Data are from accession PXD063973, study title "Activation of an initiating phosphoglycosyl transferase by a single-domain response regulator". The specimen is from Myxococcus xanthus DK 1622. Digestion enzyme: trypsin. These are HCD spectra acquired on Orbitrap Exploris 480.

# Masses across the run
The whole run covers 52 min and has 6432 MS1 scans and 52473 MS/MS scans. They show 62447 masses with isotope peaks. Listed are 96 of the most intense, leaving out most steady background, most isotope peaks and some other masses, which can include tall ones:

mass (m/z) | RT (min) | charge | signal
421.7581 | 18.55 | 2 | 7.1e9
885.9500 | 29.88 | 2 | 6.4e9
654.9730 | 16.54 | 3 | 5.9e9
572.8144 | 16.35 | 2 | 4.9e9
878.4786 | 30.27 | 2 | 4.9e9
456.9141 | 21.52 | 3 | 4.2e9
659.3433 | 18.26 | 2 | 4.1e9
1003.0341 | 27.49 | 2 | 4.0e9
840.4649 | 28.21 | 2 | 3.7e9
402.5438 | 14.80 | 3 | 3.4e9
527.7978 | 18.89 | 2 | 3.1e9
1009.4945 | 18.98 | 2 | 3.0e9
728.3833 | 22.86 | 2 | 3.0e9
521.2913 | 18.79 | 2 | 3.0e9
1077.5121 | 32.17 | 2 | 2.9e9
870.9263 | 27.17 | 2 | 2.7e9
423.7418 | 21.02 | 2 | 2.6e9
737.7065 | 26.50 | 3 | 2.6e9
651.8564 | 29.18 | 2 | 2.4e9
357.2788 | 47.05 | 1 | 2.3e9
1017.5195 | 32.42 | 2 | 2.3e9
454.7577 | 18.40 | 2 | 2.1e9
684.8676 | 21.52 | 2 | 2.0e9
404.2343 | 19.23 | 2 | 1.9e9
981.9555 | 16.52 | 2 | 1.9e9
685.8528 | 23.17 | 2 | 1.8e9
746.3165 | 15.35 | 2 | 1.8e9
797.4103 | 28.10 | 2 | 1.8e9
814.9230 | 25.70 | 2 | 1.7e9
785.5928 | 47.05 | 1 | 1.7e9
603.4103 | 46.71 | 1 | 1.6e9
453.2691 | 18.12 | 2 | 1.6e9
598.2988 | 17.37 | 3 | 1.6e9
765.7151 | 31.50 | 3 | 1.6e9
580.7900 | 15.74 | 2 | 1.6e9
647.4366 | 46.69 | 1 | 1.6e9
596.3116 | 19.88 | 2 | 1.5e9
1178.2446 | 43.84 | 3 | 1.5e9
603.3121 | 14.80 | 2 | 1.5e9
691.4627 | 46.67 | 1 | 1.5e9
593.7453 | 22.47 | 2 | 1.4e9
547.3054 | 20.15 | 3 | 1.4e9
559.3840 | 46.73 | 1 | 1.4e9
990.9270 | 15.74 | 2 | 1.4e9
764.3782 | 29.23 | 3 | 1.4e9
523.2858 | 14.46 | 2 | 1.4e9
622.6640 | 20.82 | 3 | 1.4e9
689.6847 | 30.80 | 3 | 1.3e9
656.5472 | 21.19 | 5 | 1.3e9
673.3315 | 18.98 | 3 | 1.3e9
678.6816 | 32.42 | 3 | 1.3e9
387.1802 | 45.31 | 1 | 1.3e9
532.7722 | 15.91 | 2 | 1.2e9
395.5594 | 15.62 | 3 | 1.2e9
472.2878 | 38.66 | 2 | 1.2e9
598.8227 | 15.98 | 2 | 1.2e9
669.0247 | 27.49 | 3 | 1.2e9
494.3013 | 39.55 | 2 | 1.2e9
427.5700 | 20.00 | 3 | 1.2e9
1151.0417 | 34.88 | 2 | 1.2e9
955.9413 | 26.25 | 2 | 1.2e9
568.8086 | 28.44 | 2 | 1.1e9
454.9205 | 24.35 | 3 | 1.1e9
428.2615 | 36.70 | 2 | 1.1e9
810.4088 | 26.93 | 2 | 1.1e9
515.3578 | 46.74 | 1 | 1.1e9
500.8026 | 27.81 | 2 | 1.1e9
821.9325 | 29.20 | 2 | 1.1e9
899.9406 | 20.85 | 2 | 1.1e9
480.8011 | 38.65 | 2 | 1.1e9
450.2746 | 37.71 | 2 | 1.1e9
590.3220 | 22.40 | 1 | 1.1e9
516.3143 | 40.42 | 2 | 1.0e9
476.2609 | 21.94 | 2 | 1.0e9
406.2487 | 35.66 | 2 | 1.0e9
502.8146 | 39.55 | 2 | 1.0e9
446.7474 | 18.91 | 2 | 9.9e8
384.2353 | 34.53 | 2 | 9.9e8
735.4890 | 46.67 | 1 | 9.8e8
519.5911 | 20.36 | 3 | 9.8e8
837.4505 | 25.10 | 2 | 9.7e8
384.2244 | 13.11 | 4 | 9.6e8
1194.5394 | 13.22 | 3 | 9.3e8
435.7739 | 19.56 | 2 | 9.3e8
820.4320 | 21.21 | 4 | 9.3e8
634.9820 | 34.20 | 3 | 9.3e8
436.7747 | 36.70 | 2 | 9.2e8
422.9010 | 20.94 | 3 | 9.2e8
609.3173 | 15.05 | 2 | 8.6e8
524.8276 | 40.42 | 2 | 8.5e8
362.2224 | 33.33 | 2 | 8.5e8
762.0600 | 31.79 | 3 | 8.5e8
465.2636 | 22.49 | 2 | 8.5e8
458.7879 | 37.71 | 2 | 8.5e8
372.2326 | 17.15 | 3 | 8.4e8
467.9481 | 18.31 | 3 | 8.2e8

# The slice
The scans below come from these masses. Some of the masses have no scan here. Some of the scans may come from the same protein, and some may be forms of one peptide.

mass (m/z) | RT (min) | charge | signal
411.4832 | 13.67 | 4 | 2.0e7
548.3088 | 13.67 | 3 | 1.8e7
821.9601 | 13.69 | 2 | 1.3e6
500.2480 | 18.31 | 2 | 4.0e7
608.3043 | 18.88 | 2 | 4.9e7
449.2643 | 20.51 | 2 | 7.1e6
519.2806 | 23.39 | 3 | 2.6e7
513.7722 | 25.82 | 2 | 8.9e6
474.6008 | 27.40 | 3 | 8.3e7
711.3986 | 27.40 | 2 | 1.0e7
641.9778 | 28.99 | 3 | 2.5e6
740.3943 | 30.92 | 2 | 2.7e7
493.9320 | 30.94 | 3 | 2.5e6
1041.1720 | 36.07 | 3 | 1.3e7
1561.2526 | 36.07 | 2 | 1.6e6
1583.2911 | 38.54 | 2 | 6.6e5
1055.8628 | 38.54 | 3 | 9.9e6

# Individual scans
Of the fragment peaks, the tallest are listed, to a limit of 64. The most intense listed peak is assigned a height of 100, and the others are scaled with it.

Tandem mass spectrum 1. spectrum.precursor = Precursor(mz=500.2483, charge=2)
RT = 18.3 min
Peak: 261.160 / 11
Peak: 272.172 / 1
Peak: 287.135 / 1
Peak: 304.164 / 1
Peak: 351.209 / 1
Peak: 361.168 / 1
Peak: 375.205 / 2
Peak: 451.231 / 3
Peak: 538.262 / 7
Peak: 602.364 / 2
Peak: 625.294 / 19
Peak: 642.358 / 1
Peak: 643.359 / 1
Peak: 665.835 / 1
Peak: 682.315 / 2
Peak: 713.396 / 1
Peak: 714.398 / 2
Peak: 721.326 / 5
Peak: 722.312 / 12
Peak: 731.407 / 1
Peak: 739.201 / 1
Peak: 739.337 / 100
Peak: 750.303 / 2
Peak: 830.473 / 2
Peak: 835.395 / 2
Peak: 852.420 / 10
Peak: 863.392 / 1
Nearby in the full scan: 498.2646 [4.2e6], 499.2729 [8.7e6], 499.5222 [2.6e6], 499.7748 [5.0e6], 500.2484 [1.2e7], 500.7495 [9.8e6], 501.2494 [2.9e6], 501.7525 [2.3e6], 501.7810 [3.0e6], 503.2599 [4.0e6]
Shortlist:
* FINSSFER [very strong]
Peaks accounted for:
| m/z | ion |
|---|---|
| 261.160 | b2 |
| 287.135 | y2-NH3 |
| 304.164 | y2 |
| 361.168 | y6-H2O(2+) |
| 375.205 | b3 |
| 451.231 | y3 |
| 538.262 | y4 |
| 625.294 | y5 |
| 721.326 | y6-H2O |
| 722.312 | y6-NH3 |
| 739.337 | y6 |
| 835.395 | y7-NH3 |
| 852.420 | y7 |

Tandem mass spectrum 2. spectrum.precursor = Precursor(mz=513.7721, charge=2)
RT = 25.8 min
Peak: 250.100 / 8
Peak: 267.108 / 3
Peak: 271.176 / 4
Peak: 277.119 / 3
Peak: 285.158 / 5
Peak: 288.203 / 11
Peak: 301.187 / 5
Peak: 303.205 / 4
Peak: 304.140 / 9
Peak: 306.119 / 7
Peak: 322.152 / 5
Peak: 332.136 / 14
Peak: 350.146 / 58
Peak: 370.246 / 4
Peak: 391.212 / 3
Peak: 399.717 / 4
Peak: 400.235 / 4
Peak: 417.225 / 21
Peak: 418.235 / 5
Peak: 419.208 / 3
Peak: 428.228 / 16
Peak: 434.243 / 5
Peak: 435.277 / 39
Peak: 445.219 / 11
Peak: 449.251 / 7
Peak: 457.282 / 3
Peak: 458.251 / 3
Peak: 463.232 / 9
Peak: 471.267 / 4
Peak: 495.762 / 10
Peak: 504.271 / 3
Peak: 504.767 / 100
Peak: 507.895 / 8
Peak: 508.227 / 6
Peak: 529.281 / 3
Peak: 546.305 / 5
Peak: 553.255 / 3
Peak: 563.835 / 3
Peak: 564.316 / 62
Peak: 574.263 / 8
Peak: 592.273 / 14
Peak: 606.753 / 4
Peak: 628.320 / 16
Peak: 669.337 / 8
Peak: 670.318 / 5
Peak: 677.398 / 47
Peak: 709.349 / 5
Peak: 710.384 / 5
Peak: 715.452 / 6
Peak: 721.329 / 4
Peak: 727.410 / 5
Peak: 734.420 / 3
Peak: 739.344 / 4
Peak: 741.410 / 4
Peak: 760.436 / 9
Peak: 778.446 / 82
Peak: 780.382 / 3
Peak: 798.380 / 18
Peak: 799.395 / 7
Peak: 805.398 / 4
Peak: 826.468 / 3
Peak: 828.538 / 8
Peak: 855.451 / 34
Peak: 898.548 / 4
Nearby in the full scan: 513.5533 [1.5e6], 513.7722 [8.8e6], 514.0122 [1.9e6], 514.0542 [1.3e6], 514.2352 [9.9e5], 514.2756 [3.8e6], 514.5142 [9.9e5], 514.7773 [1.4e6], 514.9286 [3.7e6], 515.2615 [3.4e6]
Shortlist:
* (-17.03)-QHTLEFLR [very strong]
Peaks accounted for:
| m/z | ion |
|---|---|
| 271.176 | y2-NH3 |
| 277.119 | EF internal |
| 288.203 | y2 |
| 322.152 | a3 |
| 332.136 | b3-H2O |
| 350.146 | b3 |
| 435.277 | y3 |
| 445.219 | b4-H2O |
| 449.251 | y7-H2O(2+) |
| 463.232 | b4 |
| 504.767 | precursor-H2O(2+) |
| 546.305 | y4-H2O |
| 564.316 | y4 |
| 574.263 | b5-H2O |
| 592.273 | b5 |
| 677.398 | y5 |
| 721.329 | b6-H2O |
| 739.344 | b6 |
| 760.436 | y6-H2O |
| 778.446 | y6 |

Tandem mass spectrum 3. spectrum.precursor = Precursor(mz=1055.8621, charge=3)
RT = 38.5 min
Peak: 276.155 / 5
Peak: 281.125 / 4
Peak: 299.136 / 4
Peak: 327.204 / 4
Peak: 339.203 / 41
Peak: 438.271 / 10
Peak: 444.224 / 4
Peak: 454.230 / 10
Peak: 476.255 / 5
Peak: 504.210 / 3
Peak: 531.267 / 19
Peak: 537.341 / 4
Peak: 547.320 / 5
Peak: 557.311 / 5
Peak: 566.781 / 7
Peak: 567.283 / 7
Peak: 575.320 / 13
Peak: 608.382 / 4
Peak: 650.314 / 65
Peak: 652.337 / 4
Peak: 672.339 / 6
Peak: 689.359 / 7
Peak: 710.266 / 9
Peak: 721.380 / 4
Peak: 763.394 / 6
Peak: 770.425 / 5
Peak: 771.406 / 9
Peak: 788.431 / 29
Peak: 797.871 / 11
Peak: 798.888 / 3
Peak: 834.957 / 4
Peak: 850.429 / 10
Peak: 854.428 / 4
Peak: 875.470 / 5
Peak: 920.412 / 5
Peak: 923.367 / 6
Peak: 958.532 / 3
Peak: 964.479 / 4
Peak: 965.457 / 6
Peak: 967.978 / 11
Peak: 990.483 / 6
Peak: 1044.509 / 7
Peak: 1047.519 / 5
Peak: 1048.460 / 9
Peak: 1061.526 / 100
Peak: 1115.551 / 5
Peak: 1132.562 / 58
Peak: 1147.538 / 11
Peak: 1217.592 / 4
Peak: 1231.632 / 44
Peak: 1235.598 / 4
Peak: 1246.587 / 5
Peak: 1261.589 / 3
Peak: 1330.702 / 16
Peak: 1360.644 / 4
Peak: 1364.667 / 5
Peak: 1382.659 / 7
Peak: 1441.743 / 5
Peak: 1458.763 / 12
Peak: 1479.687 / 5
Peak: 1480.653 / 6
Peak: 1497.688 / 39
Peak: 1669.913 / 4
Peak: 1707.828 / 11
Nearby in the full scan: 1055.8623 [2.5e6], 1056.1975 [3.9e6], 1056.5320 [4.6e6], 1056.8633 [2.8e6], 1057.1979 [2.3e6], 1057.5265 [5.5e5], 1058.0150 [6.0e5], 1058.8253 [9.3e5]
Shortlist:
* AGISFVNVSDGSTFDPIQVVAPNSLPNYEK [very strong]
Peaks accounted for:
| m/z | ion |
|---|---|
| 276.155 | y2 |
| 281.125 | PNS-H2O internal |
| 299.136 | PNS internal |
| 327.204 | QVV internal |
| 339.203 | PIQ internal |
| 438.271 | PIQV internal |
| 454.230 | DPIQ internal |
| 476.255 | b5 |
| 504.210 | PNYE internal |
| 531.267 | y9(2+) |
| 537.341 | PIQVV internal |
| 547.320 | a6 |
| 557.311 | b6-H2O |
| 566.781 | y10(2+) |
| 567.283 | y10(2+) isotope |
| 575.320 | b6 |
| 650.314 | y5 |
| 672.339 | b7-NH3 |
| 689.359 | b7 |
| 721.380 | y13-NH3(2+) |
| 763.394 | y6 |
| 770.425 | b8-H2O |
| 771.406 | b8-NH3 |
| 788.431 | b8 |
| 834.957 | y15(2+) |
| 850.429 | y7 |
| 875.470 | b9 |
| 964.479 | y8 |
| 990.483 | b10 |
| 1044.509 | y9-NH3 |
| 1047.519 | b11 |
| 1061.526 | y9 |
| 1115.551 | y10-NH3 |
| 1132.562 | y10 |
| 1217.592 | b13-H2O |
| 1231.632 | y11 |
| 1235.598 | b13 |
| 1330.702 | y12 |
| 1382.659 | b14 |
| 1441.743 | y13-NH3 |
| 1458.763 | y13 |
| 1479.687 | b15-H2O |
| 1480.653 | b15-NH3 |
| 1497.688 | b15 |
| 1707.828 | b17 |

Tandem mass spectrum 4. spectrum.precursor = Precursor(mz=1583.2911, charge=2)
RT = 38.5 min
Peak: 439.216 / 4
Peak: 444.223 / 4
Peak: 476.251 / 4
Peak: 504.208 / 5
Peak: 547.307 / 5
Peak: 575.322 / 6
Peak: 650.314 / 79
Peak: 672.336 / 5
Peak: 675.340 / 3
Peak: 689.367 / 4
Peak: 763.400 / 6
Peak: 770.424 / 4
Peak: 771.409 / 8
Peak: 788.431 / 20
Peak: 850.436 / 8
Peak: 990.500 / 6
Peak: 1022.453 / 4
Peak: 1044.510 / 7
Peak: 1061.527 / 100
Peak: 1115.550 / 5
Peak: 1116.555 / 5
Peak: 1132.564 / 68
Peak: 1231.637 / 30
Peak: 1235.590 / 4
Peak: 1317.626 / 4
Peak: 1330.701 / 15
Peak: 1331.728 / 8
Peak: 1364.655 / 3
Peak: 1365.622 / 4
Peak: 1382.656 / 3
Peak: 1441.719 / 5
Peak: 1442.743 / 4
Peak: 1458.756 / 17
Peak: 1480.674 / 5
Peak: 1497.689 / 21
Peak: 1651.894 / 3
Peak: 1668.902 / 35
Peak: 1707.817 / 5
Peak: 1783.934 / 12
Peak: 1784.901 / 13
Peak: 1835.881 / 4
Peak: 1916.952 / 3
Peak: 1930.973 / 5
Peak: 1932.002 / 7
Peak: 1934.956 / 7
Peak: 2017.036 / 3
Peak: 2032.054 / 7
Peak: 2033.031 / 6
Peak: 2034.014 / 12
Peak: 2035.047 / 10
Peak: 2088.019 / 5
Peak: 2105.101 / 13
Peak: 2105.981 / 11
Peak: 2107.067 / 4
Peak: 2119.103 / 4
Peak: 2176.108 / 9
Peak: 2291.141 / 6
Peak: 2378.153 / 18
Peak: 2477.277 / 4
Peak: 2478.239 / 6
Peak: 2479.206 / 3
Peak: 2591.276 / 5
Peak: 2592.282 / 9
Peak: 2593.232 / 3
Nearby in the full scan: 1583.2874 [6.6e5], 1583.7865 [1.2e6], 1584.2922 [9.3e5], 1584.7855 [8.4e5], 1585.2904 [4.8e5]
Same neutral mass as scan 3, at another charge and at about the same time. Recurring here: that scan's y5, y6, y7, y9, y10, y11, y12 and y13.
Shortlist:
* AGISFVNVSDGSTFDPIQVVAPNSLPNYEK [very strong]
Peaks accounted for:
| m/z | ion |
|---|---|
| 439.216 | y3 |
| 476.251 | b5 |
| 504.208 | PNYE internal |
| 575.322 | b6 |
| 650.314 | y5 |
| 672.336 | b7-NH3 |
| 689.367 | b7 |
| 763.400 | y6 |
| 770.424 | b8-H2O |
| 771.409 | b8-NH3 |
| 788.431 | b8 |
| 850.436 | y7 |
| 990.500 | b10 |
| 1044.510 | y9-NH3 |
| 1061.527 | y9 |
| 1115.550 | y10-NH3 |
| 1116.555 | y10-NH3 isotope |
| 1132.564 | y10 |
| 1231.637 | y11 |
| 1235.590 | b13 |
| 1330.701 | y12 |
| 1364.655 | b14-H2O |
| 1365.622 | b14-NH3 |
| 1382.656 | b14 |
| 1441.719 | y13-NH3 |
| 1458.756 | y13 |
| 1480.674 | b15-NH3 |
| 1497.689 | b15 |
| 1651.894 | y15-NH3 |
| 1668.902 | y15 |
| 1707.817 | b17 |
| 1783.934 | y16 |
| 1835.881 | b18 |
| 1916.952 | b19-H2O |
| 1930.973 | y17 |
| 1934.956 | b19 |
| 2032.054 | y18 |
| 2034.014 | b20 |
| 2088.019 | b21-NH3 |
| 2119.103 | y19 |
| 2176.108 | y20 |
| 2291.141 | y21 |
| 2378.153 | y22 |
| 2591.276 | y24 |
| 2592.282 | y24 isotope |

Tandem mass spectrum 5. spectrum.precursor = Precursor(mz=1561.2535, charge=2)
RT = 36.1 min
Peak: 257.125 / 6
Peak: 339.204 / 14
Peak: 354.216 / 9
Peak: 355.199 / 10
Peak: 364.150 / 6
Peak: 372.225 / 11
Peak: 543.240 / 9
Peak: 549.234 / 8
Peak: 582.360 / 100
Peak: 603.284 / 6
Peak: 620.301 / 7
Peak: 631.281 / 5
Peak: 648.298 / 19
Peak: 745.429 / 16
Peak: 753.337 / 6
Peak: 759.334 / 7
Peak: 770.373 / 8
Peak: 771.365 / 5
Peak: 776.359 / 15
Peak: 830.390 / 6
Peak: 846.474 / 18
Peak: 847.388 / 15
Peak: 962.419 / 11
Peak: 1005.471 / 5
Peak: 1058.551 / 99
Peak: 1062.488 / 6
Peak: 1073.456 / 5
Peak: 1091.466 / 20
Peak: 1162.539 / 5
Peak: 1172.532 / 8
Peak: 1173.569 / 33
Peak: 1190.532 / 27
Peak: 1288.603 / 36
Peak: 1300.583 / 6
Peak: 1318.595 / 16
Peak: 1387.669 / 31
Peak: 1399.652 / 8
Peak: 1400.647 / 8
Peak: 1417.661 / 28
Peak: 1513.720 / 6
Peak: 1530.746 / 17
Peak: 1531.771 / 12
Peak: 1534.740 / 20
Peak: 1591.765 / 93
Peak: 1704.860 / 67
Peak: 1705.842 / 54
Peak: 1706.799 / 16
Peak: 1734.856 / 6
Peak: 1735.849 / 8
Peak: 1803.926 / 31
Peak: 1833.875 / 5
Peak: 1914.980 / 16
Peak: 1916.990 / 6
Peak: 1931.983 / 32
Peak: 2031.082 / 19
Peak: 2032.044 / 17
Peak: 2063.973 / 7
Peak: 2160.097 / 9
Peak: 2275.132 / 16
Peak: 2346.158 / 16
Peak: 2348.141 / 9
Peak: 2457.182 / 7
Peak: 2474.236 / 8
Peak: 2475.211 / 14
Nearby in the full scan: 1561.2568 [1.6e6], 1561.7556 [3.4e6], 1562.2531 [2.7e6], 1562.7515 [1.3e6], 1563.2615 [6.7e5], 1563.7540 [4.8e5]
Shortlist:
* GQAYEVQADEVQVLGFVDDPDTYPIQPK [very strong]
Peaks accounted for:
| m/z | ion |
|---|---|
| 257.125 | b3 |
| 339.204 | PIQ internal |
| 354.216 | y3-H2O |
| 355.199 | y3-NH3 |
| 364.150 | AYE internal |
| 372.225 | y3 |
| 549.234 | b5 |
| 582.360 | y5 |
| 620.301 | a6 |
| 631.281 | b6-NH3 |
| 648.298 | b6 |
| 745.429 | y6 |
| 759.334 | b7-NH3 |
| 776.359 | b7 |
| 846.474 | y7 |
| 847.388 | b8 |
| 962.419 | b9 |
| 1058.551 | y9 |
| 1073.456 | b10-H2O |
| 1091.466 | b10 |
| 1162.539 | a11 |
| 1172.532 | b11-H2O |
| 1173.569 | y10 |
| 1190.532 | b11 |
| 1288.603 | y11 |
| 1300.583 | b12-H2O |
| 1318.595 | b12 |
| 1387.669 | y12 |
| 1399.652 | b13-H2O |
| 1400.647 | b13-NH3 |
| 1417.661 | b13 |
| 1513.720 | b14-NH3 |
| 1530.746 | b14 |
| 1534.740 | y13 |
| 1591.765 | y14 |
| 1704.860 | y15 |
| 1734.856 | b16 |
| 1735.849 | b16 isotope |
| 1803.926 | y16 |
| 1833.875 | b17 |
| 1914.980 | y17-NH3 |
| 1931.983 | y17 |
| 2031.082 | y18 |
| 2063.973 | b19 |
| 2160.097 | y19 |
| 2275.132 | y20 |
| 2346.158 | y21 |
| 2457.182 | y22-NH3 |
| 2474.236 | y22 |

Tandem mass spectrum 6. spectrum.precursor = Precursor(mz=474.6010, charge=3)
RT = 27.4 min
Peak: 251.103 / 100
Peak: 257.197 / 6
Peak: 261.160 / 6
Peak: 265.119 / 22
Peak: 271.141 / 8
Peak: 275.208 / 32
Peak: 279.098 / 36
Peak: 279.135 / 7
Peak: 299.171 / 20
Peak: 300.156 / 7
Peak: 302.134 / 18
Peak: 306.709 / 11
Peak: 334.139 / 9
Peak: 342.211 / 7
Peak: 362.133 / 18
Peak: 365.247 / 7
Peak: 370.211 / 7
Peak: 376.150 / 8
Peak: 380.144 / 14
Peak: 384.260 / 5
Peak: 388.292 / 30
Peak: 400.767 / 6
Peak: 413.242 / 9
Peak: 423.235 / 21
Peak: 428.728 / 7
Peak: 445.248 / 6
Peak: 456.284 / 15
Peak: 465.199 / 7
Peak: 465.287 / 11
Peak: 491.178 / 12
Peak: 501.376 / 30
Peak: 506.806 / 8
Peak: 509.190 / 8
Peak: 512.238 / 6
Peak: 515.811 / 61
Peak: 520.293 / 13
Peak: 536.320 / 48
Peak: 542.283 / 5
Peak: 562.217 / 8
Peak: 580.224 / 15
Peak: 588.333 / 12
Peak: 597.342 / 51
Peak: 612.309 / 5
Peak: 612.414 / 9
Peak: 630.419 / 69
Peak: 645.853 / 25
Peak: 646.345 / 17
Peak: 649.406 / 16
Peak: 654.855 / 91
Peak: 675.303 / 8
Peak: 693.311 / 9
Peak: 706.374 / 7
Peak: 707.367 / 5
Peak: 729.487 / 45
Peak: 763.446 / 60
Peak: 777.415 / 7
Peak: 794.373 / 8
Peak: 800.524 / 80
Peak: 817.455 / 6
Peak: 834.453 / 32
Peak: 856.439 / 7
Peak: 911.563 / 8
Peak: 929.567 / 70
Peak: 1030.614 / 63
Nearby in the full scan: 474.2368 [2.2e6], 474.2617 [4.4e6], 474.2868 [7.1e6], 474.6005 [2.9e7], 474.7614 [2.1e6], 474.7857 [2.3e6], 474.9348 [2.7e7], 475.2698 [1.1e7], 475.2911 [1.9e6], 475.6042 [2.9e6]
Shortlist:
* IDYTEAVEILKK [very strong]
Peaks accounted for:
| m/z | ion |
|---|---|
| 251.103 | DY-CO internal |
| 257.197 | y2-H2O |
| 265.119 | YT internal |
| 275.208 | y2 |
| 279.098 | DY internal |
| 300.156 | EAV internal |
| 302.134 | TEA internal |
| 306.709 | y5-H2O(2+) |
| 362.133 | DYT-H2O internal |
| 365.247 | y6(2+) |
| 380.144 | DYT internal |
| 388.292 | y3 |
| 400.767 | y7(2+) |
| 413.242 | AVEI internal |
| 456.284 | y8-H2O(2+) |
| 465.199 | YTEA internal |
| 465.287 | y8(2+) |
| 501.376 | y4 |
| 506.806 | y9-H2O(2+) |
| 509.190 | DYTE internal |
| 515.811 | y9(2+) |
| 588.333 | y10-H2O(2+) |
| 597.342 | y10(2+) |
| 612.414 | y5-H2O |
| 630.419 | y5 |
| 645.853 | y11-H2O(2+) |
| 646.345 | y11-NH3(2+) |
| 654.855 | y11(2+) |
| 675.303 | b6-H2O |
| 693.311 | b6 |
| 729.487 | y6 |
| 800.524 | y7 |
| 911.563 | y8-H2O |
| 929.567 | y8 |
| 1030.614 | y9 |
Probable co-eluting peptide: LANILFTR, 2+, precursor 474.29. Ions: b3 299.171, y3 423.235, y4 536.320, y5 649.406, y6 763.446

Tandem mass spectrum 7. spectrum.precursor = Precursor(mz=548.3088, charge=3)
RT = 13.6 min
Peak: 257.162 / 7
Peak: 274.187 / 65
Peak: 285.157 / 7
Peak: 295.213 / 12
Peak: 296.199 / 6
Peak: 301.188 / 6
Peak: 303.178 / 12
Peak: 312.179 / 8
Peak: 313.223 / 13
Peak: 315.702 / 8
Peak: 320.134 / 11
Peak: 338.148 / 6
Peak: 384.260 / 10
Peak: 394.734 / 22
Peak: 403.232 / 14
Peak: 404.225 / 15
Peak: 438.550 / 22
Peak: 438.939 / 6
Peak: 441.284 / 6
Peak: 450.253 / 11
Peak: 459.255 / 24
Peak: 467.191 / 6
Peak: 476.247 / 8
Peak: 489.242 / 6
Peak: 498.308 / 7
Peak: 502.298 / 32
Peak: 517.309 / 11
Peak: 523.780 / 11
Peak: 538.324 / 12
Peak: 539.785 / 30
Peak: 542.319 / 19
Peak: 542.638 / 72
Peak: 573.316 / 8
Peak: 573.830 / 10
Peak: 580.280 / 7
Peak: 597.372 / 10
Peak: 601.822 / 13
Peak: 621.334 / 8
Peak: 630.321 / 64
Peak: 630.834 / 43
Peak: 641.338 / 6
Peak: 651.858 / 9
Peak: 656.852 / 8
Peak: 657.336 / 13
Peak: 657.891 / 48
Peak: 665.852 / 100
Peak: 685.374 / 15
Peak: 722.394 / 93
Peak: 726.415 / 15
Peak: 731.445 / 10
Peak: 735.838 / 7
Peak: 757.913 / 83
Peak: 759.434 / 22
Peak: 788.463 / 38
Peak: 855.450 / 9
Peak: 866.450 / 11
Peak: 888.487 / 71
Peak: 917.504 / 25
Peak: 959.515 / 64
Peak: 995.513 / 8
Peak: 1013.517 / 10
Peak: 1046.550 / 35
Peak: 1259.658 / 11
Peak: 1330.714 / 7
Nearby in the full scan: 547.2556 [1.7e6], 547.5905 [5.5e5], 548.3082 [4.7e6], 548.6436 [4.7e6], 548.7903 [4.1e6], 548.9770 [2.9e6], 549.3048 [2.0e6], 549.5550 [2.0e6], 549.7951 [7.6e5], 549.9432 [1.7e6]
Shortlist:
* KALAGGVEEGTKVEVR [very strong]
Peaks accounted for:
| m/z | ion |
|---|---|
| 257.162 | y2-NH3 |
| 274.187 | y2 |
| 285.157 | AGGV internal |
| 295.213 | b3-H2O |
| 296.199 | b3-NH3 |
| 313.223 | b3 |
| 315.702 | y5(2+) |
| 384.260 | b4 |
| 394.734 | y7(2+) |
| 403.232 | y3 |
| 441.284 | b5 |
| 450.253 | y8-H2O(2+) |
| 459.255 | y8(2+) |
| 498.308 | b6 |
| 502.298 | y4 |
| 523.780 | y9(2+) |
| 542.638 | precursor-NH3(3+) |
| 573.316 | y10(2+) |
| 597.372 | b7 |
| 601.822 | y11(2+) |
| 621.334 | y12-H2O(2+) |
| 656.852 | y13-H2O(2+) |
| 657.336 | y13-NH3(2+) |
| 665.852 | y13(2+) |
| 685.374 | b14(2+) |
| 722.394 | y14(2+) |
| 726.415 | b8 |
| 731.445 | y6 |
| 757.913 | y15(2+) |
| 788.463 | y7 |
| 855.450 | b9 |
| 917.504 | y8 |
| 995.513 | b11-H2O |
| 1013.517 | b11 |
| 1046.550 | y9 |
| 1259.658 | y12 |
| 1330.714 | y13 |
Probable co-eluting peptide: HAEELITAGR, 2+, precursor 548.79. Ions: y3 303.178, b3 338.148, y4 404.225, b4 467.191, y5 517.309, y7 759.434, y9 959.515

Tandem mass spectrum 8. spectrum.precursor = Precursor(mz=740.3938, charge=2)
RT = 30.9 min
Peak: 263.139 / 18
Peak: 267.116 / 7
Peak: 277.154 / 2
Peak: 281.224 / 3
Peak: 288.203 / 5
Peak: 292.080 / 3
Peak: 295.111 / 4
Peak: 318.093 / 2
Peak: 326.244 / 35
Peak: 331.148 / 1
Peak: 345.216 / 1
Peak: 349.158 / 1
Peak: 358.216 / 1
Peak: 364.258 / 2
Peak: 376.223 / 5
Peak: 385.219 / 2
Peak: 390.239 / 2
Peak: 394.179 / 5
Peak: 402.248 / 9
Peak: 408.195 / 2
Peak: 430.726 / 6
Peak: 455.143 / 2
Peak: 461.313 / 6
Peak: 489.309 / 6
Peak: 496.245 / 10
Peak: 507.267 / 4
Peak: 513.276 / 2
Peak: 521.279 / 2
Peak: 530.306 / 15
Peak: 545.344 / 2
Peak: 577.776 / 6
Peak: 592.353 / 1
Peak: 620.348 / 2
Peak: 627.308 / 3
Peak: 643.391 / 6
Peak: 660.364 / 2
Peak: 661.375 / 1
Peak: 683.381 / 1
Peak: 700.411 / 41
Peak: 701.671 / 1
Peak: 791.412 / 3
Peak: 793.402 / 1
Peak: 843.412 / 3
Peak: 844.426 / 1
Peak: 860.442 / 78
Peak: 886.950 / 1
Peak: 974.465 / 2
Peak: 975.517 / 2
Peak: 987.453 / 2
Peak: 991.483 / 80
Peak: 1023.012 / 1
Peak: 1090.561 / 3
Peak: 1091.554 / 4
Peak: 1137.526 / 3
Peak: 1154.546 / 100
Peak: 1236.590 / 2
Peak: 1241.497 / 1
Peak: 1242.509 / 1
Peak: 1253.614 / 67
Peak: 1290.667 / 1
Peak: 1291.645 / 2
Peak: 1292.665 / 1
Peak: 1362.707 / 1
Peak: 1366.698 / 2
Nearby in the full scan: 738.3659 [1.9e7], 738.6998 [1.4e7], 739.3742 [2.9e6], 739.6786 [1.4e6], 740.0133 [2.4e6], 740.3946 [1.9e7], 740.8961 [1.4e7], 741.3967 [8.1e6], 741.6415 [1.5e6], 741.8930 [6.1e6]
Shortlist:
* LIVYMC(+57.02)GLQNIR [very strong]
Peaks accounted for:
| m/z | ion |
|---|---|
| 263.139 | VY internal |
| 267.116 | YM-CO internal |
| 288.203 | y2 |
| 292.080 | MC(+57.02) internal |
| 295.111 | YM internal |
| 326.244 | b3 |
| 376.223 | IVY internal |
| 385.219 | y3-NH3 |
| 394.179 | VYM internal |
| 402.248 | y3 |
| 430.726 | y7(2+) |
| 455.143 | YMC(+57.02) internal |
| 461.313 | a4 |
| 489.309 | b4 |
| 496.245 | y8(2+) |
| 507.267 | IVYM internal |
| 513.276 | y4-NH3 |
| 530.306 | y4 |
| 577.776 | y9(2+) |
| 592.353 | a5 |
| 620.348 | b5 |
| 627.308 | y10(2+) |
| 643.391 | y5 |
| 683.381 | y6-NH3 |
| 700.411 | y6 |
| 843.412 | y7-NH3 |
| 860.442 | y7 |
| 974.465 | y8-NH3 |
| 991.483 | y8 |
| 1137.526 | y9-NH3 |
| 1154.546 | y9 |
| 1236.590 | y10-NH3 |
| 1253.614 | y10 |
| 1366.698 | y11 |
Probable co-eluting peptide: DKSDDMYASIDLAMDKIER, 3+, precursor 739.34. Ions: y4 545.344, y5 660.364, y6 791.412, y9 1090.561, b11 1241.497, y11 1290.667

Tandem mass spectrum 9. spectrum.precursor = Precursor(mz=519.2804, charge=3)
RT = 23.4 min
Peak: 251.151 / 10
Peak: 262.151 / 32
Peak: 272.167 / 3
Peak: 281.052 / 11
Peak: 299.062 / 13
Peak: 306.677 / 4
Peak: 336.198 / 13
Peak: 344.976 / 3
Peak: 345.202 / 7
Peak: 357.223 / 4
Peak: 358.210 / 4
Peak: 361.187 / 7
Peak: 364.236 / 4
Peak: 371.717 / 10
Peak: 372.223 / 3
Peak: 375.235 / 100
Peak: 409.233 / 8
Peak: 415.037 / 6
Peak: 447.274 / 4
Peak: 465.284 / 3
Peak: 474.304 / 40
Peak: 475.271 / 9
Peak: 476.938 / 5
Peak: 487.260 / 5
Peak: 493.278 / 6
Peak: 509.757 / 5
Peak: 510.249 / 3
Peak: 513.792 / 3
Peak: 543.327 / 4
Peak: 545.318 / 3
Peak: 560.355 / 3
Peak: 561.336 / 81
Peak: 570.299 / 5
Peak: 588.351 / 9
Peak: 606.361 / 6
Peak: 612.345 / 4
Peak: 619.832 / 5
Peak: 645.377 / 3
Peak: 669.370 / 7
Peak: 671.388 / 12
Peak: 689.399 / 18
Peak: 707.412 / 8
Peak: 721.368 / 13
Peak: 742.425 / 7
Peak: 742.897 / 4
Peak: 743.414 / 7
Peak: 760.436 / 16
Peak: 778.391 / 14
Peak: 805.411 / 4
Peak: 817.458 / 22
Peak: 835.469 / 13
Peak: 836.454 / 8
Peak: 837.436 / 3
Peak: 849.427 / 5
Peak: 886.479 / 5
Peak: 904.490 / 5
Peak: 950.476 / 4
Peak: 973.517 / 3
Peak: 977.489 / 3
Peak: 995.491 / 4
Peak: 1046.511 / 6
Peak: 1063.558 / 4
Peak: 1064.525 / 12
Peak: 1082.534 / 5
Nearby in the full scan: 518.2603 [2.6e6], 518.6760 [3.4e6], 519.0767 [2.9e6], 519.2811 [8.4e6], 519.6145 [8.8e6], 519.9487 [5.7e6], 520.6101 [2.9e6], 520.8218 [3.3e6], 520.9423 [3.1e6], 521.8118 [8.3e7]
Shortlist:
* EILHLTAGC(+57.02)SVISR [very strong]
Peaks accounted for:
| m/z | ion |
|---|---|
| 251.151 | LH internal |
| 262.151 | y2 |
| 272.167 | y5-H2O(2+) |
| 345.202 | b6-H2O(2+) |
| 357.223 | y3-H2O |
| 358.210 | y3-NH3 |
| 361.187 | y6(2+) |
| 364.236 | ILH internal |
| 375.235 | y3 |
| 409.233 | b8-H2O(2+) |
| 465.284 | a4 |
| 474.304 | y4 |
| 475.271 | b4-H2O |
| 493.278 | b4 |
| 543.327 | y5-H2O |
| 561.336 | y5 |
| 588.351 | b5-H2O |
| 606.361 | b5 |
| 689.399 | b6-H2O |
| 707.412 | b6 |
| 721.368 | y6 |
| 760.436 | b7-H2O |
| 778.391 | y7 |
| 817.458 | b8-H2O |
| 835.469 | b8 |
| 849.427 | y8 |
| 950.476 | y9 |
| 977.489 | b9-H2O |
| 995.491 | b9 |
| 1063.558 | y10 |
| 1064.525 | b10-H2O |
| 1082.534 | b10 |

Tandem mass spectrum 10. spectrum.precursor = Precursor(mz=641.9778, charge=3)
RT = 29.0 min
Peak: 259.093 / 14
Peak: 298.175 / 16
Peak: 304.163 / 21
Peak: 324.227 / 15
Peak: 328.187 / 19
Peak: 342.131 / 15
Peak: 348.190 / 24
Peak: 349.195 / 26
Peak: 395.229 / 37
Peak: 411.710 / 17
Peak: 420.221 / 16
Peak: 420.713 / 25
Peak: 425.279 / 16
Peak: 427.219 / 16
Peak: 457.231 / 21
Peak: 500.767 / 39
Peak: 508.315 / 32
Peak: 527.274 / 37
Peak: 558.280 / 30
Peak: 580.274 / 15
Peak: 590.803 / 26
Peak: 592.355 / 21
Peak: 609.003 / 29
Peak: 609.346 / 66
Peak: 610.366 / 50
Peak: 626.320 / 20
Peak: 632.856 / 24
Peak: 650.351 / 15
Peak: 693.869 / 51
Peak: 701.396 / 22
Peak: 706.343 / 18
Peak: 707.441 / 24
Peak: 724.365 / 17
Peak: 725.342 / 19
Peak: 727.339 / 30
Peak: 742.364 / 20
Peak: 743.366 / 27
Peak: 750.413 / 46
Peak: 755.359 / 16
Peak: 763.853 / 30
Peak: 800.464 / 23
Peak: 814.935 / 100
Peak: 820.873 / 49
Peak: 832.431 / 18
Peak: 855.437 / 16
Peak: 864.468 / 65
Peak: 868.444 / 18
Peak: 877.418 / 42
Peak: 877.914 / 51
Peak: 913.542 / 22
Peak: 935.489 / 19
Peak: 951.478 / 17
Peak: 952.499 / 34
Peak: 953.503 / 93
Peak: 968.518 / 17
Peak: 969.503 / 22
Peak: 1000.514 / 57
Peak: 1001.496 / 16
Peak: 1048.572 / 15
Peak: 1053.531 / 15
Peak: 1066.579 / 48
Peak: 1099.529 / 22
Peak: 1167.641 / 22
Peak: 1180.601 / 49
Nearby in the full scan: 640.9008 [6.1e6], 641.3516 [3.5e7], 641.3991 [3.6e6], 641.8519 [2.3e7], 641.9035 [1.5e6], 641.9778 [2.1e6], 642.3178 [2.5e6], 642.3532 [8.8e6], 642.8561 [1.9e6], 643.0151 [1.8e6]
Shortlist:
* AVLNDC(+57.02)APDLKFFEER [very strong]
Peaks accounted for:
| m/z | ion |
|---|---|
| 304.163 | y2 |
| 580.274 | y4 |
| 590.803 | y9(2+) |
| 626.320 | y10(2+) |
| 706.343 | y11(2+) |
| 727.339 | y5 |
| 763.853 | y12(2+) |
| 820.873 | y13(2+) |
| 855.437 | y6 |
| 877.418 | y14(2+) |
| 877.914 | y14(2+) isotope |
| 968.518 | y7 |
| 1180.601 | y9 |

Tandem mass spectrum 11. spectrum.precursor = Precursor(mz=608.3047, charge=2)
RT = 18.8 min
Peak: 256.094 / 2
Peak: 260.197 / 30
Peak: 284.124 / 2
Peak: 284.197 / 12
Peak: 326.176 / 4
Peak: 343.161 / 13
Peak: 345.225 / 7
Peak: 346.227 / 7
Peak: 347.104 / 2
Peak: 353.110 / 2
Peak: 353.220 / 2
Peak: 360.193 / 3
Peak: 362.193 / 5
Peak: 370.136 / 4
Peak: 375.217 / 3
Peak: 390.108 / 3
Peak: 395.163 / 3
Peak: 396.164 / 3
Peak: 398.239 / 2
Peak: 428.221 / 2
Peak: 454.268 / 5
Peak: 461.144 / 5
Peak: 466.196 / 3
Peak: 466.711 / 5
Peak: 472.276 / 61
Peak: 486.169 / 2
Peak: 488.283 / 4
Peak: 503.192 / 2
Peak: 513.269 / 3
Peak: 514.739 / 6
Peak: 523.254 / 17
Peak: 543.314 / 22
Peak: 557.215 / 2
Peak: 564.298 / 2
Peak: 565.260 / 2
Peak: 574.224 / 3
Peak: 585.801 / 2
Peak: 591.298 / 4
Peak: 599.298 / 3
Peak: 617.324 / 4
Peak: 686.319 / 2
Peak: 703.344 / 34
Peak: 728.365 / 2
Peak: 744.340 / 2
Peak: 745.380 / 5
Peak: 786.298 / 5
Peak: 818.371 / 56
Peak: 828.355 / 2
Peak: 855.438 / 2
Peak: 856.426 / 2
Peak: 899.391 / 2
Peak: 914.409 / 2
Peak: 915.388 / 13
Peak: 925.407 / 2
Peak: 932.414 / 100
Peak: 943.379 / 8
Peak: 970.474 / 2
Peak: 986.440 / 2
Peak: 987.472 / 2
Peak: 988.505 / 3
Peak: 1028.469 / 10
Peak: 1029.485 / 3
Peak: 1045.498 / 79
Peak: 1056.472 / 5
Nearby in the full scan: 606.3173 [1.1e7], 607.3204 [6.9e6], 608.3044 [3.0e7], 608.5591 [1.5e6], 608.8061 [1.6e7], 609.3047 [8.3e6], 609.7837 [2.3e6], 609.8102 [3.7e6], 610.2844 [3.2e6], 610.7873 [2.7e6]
Against scan 10, this peptide measures about 708.32 Da lighter. Moved by the same mass, divided by the ion's charge: that scan's y7 to 260.197 (y2 here), y9 to 472.276 (y4 here), y13(2+) to 466.711 (y8(2+) here), y14(2+) to 523.254 (y9(2+) here).
Shortlist:
* AVLNDC(+57.02)APDLK [very strong]
Peaks accounted for:
| m/z | ion |
|---|---|
| 260.197 | y2 |
| 284.124 | APD internal |
| 284.197 | b3 |
| 343.161 | LND internal |
| 347.104 | DC(+57.02)A internal |
| 390.108 | NDC(+57.02) internal |
| 398.239 | b4 |
| 454.268 | y4-H2O |
| 461.144 | NDC(+57.02)A internal |
| 466.711 | y8(2+) |
| 472.276 | y4 |
| 503.192 | LNDC(+57.02) internal |
| 513.269 | b5 |
| 514.739 | y9-NH3(2+) |
| 523.254 | y9(2+) |
| 543.314 | y5 |
| 599.298 | precursor-H2O(2+) |
| 686.319 | y6-NH3 |
| 703.344 | y6 |
| 744.340 | b7 |
| 818.371 | y7 |
| 914.409 | y8-H2O |
| 915.388 | y8-NH3 |
| 932.414 | y8 |
| 1028.469 | y9-NH3 |
| 1045.498 | y9 |

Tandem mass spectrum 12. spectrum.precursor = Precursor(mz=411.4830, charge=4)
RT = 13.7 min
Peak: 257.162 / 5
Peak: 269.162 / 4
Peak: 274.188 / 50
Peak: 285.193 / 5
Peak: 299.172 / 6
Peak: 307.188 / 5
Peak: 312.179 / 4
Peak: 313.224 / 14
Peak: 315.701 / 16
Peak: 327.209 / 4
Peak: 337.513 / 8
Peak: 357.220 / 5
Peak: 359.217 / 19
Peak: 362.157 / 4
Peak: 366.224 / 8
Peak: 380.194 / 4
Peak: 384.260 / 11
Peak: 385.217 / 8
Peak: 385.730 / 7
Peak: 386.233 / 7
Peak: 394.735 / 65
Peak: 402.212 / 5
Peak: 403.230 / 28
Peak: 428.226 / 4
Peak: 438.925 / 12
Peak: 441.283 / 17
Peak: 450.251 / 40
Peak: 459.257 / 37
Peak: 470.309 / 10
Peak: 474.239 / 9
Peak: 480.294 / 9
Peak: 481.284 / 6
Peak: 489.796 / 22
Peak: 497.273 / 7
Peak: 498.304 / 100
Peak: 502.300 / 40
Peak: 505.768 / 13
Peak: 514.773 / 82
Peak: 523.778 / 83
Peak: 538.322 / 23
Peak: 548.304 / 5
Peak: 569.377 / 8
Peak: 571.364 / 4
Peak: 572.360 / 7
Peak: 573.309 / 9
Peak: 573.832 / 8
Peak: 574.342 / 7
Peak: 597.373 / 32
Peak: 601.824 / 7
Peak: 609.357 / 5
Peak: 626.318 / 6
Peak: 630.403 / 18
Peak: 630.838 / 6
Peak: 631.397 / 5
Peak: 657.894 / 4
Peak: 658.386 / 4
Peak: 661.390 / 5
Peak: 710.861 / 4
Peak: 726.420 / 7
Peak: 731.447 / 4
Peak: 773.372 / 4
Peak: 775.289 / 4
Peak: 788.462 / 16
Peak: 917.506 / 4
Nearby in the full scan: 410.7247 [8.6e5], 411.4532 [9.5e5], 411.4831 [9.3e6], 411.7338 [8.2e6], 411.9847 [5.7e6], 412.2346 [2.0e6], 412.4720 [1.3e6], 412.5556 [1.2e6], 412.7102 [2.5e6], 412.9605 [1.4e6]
The same neutral mass as scan 7, at another charge and at about the same time. The peaks in common include that scan's y6, y7, y7(2+), y8, y8(2+), y9(2+), y10(2+) and y11(2+).
Shortlist:
* KALAGGVEEGTKVEVR [very strong]
Peaks accounted for:
| m/z | ion |
|---|---|
| 257.162 | y2-NH3 |
| 274.188 | y2 |
| 299.172 | LAGG internal |
| 307.188 | y5-NH3(2+) |
| 313.224 | b3 |
| 315.701 | y5(2+) |
| 357.220 | y6-H2O(2+) |
| 366.224 | y6(2+) |
| 384.260 | b4 |
| 385.217 | y3-H2O |
| 385.730 | y7-H2O(2+) |
| 394.735 | y7(2+) |
| 403.230 | y3 |
| 441.283 | b5 |
| 450.251 | y8-H2O(2+) |
| 459.257 | y8(2+) |
| 470.309 | a6 |
| 480.294 | b6-H2O |
| 498.304 | b6 |
| 502.300 | y4 |
| 514.773 | y9-H2O(2+) |
| 523.778 | y9(2+) |
| 569.377 | a7 |
| 573.309 | y10(2+) |
| 597.373 | b7 |
| 601.824 | y11(2+) |
| 726.420 | b8 |
| 731.447 | y6 |
| 788.462 | y7 |
| 917.506 | y8 |

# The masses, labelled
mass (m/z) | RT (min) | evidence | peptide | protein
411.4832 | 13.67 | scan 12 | KALAGGVEEGTKVEVR | asnS
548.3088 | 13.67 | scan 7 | KALAGGVEEGTKVEVR | asnS
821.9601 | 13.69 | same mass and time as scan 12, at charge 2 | KALAGGVEEGTKVEVR | asnS
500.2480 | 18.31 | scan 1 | FINSSFER | asnS
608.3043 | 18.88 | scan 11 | AVLNDC(+57.02)APDLK | asnS
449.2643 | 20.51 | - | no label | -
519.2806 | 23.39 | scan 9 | EILHLTAGC(+57.02)SVISR | asnS
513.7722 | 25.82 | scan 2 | (-17.03)-QHTLEFLR | asnS
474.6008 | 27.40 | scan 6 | IDYTEAVEILKK | asnS
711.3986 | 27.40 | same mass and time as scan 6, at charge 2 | IDYTEAVEILKK | asnS
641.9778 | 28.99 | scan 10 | AVLNDC(+57.02)APDLKFFEER | asnS
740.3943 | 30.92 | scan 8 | LIVYMC(+57.02)GLQNIR | asnS
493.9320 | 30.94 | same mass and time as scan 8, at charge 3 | LIVYMC(+57.02)GLQNIR | asnS
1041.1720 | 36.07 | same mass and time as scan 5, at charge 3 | GQAYEVQADEVQVLGFVDDPDTYPIQPK | asnS
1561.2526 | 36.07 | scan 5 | GQAYEVQADEVQVLGFVDDPDTYPIQPK | asnS
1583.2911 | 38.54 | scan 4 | AGISFVNVSDGSTFDPIQVVAPNSLPNYEK | asnS
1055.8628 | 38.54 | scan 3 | AGISFVNVSDGSTFDPIQVVAPNSLPNYEK | asnS

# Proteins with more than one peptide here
- Scans 1, 2, 3, 4, 5, 6, 7, 8, 9, 10, 11 and 12: 10 peptides of Asparagine--tRNA ligase (asnS, Q1DA04). These scans cover residues 8-23, 34-77, 87-122, 276-291, 303-322 and 441-452 of its 466 residues.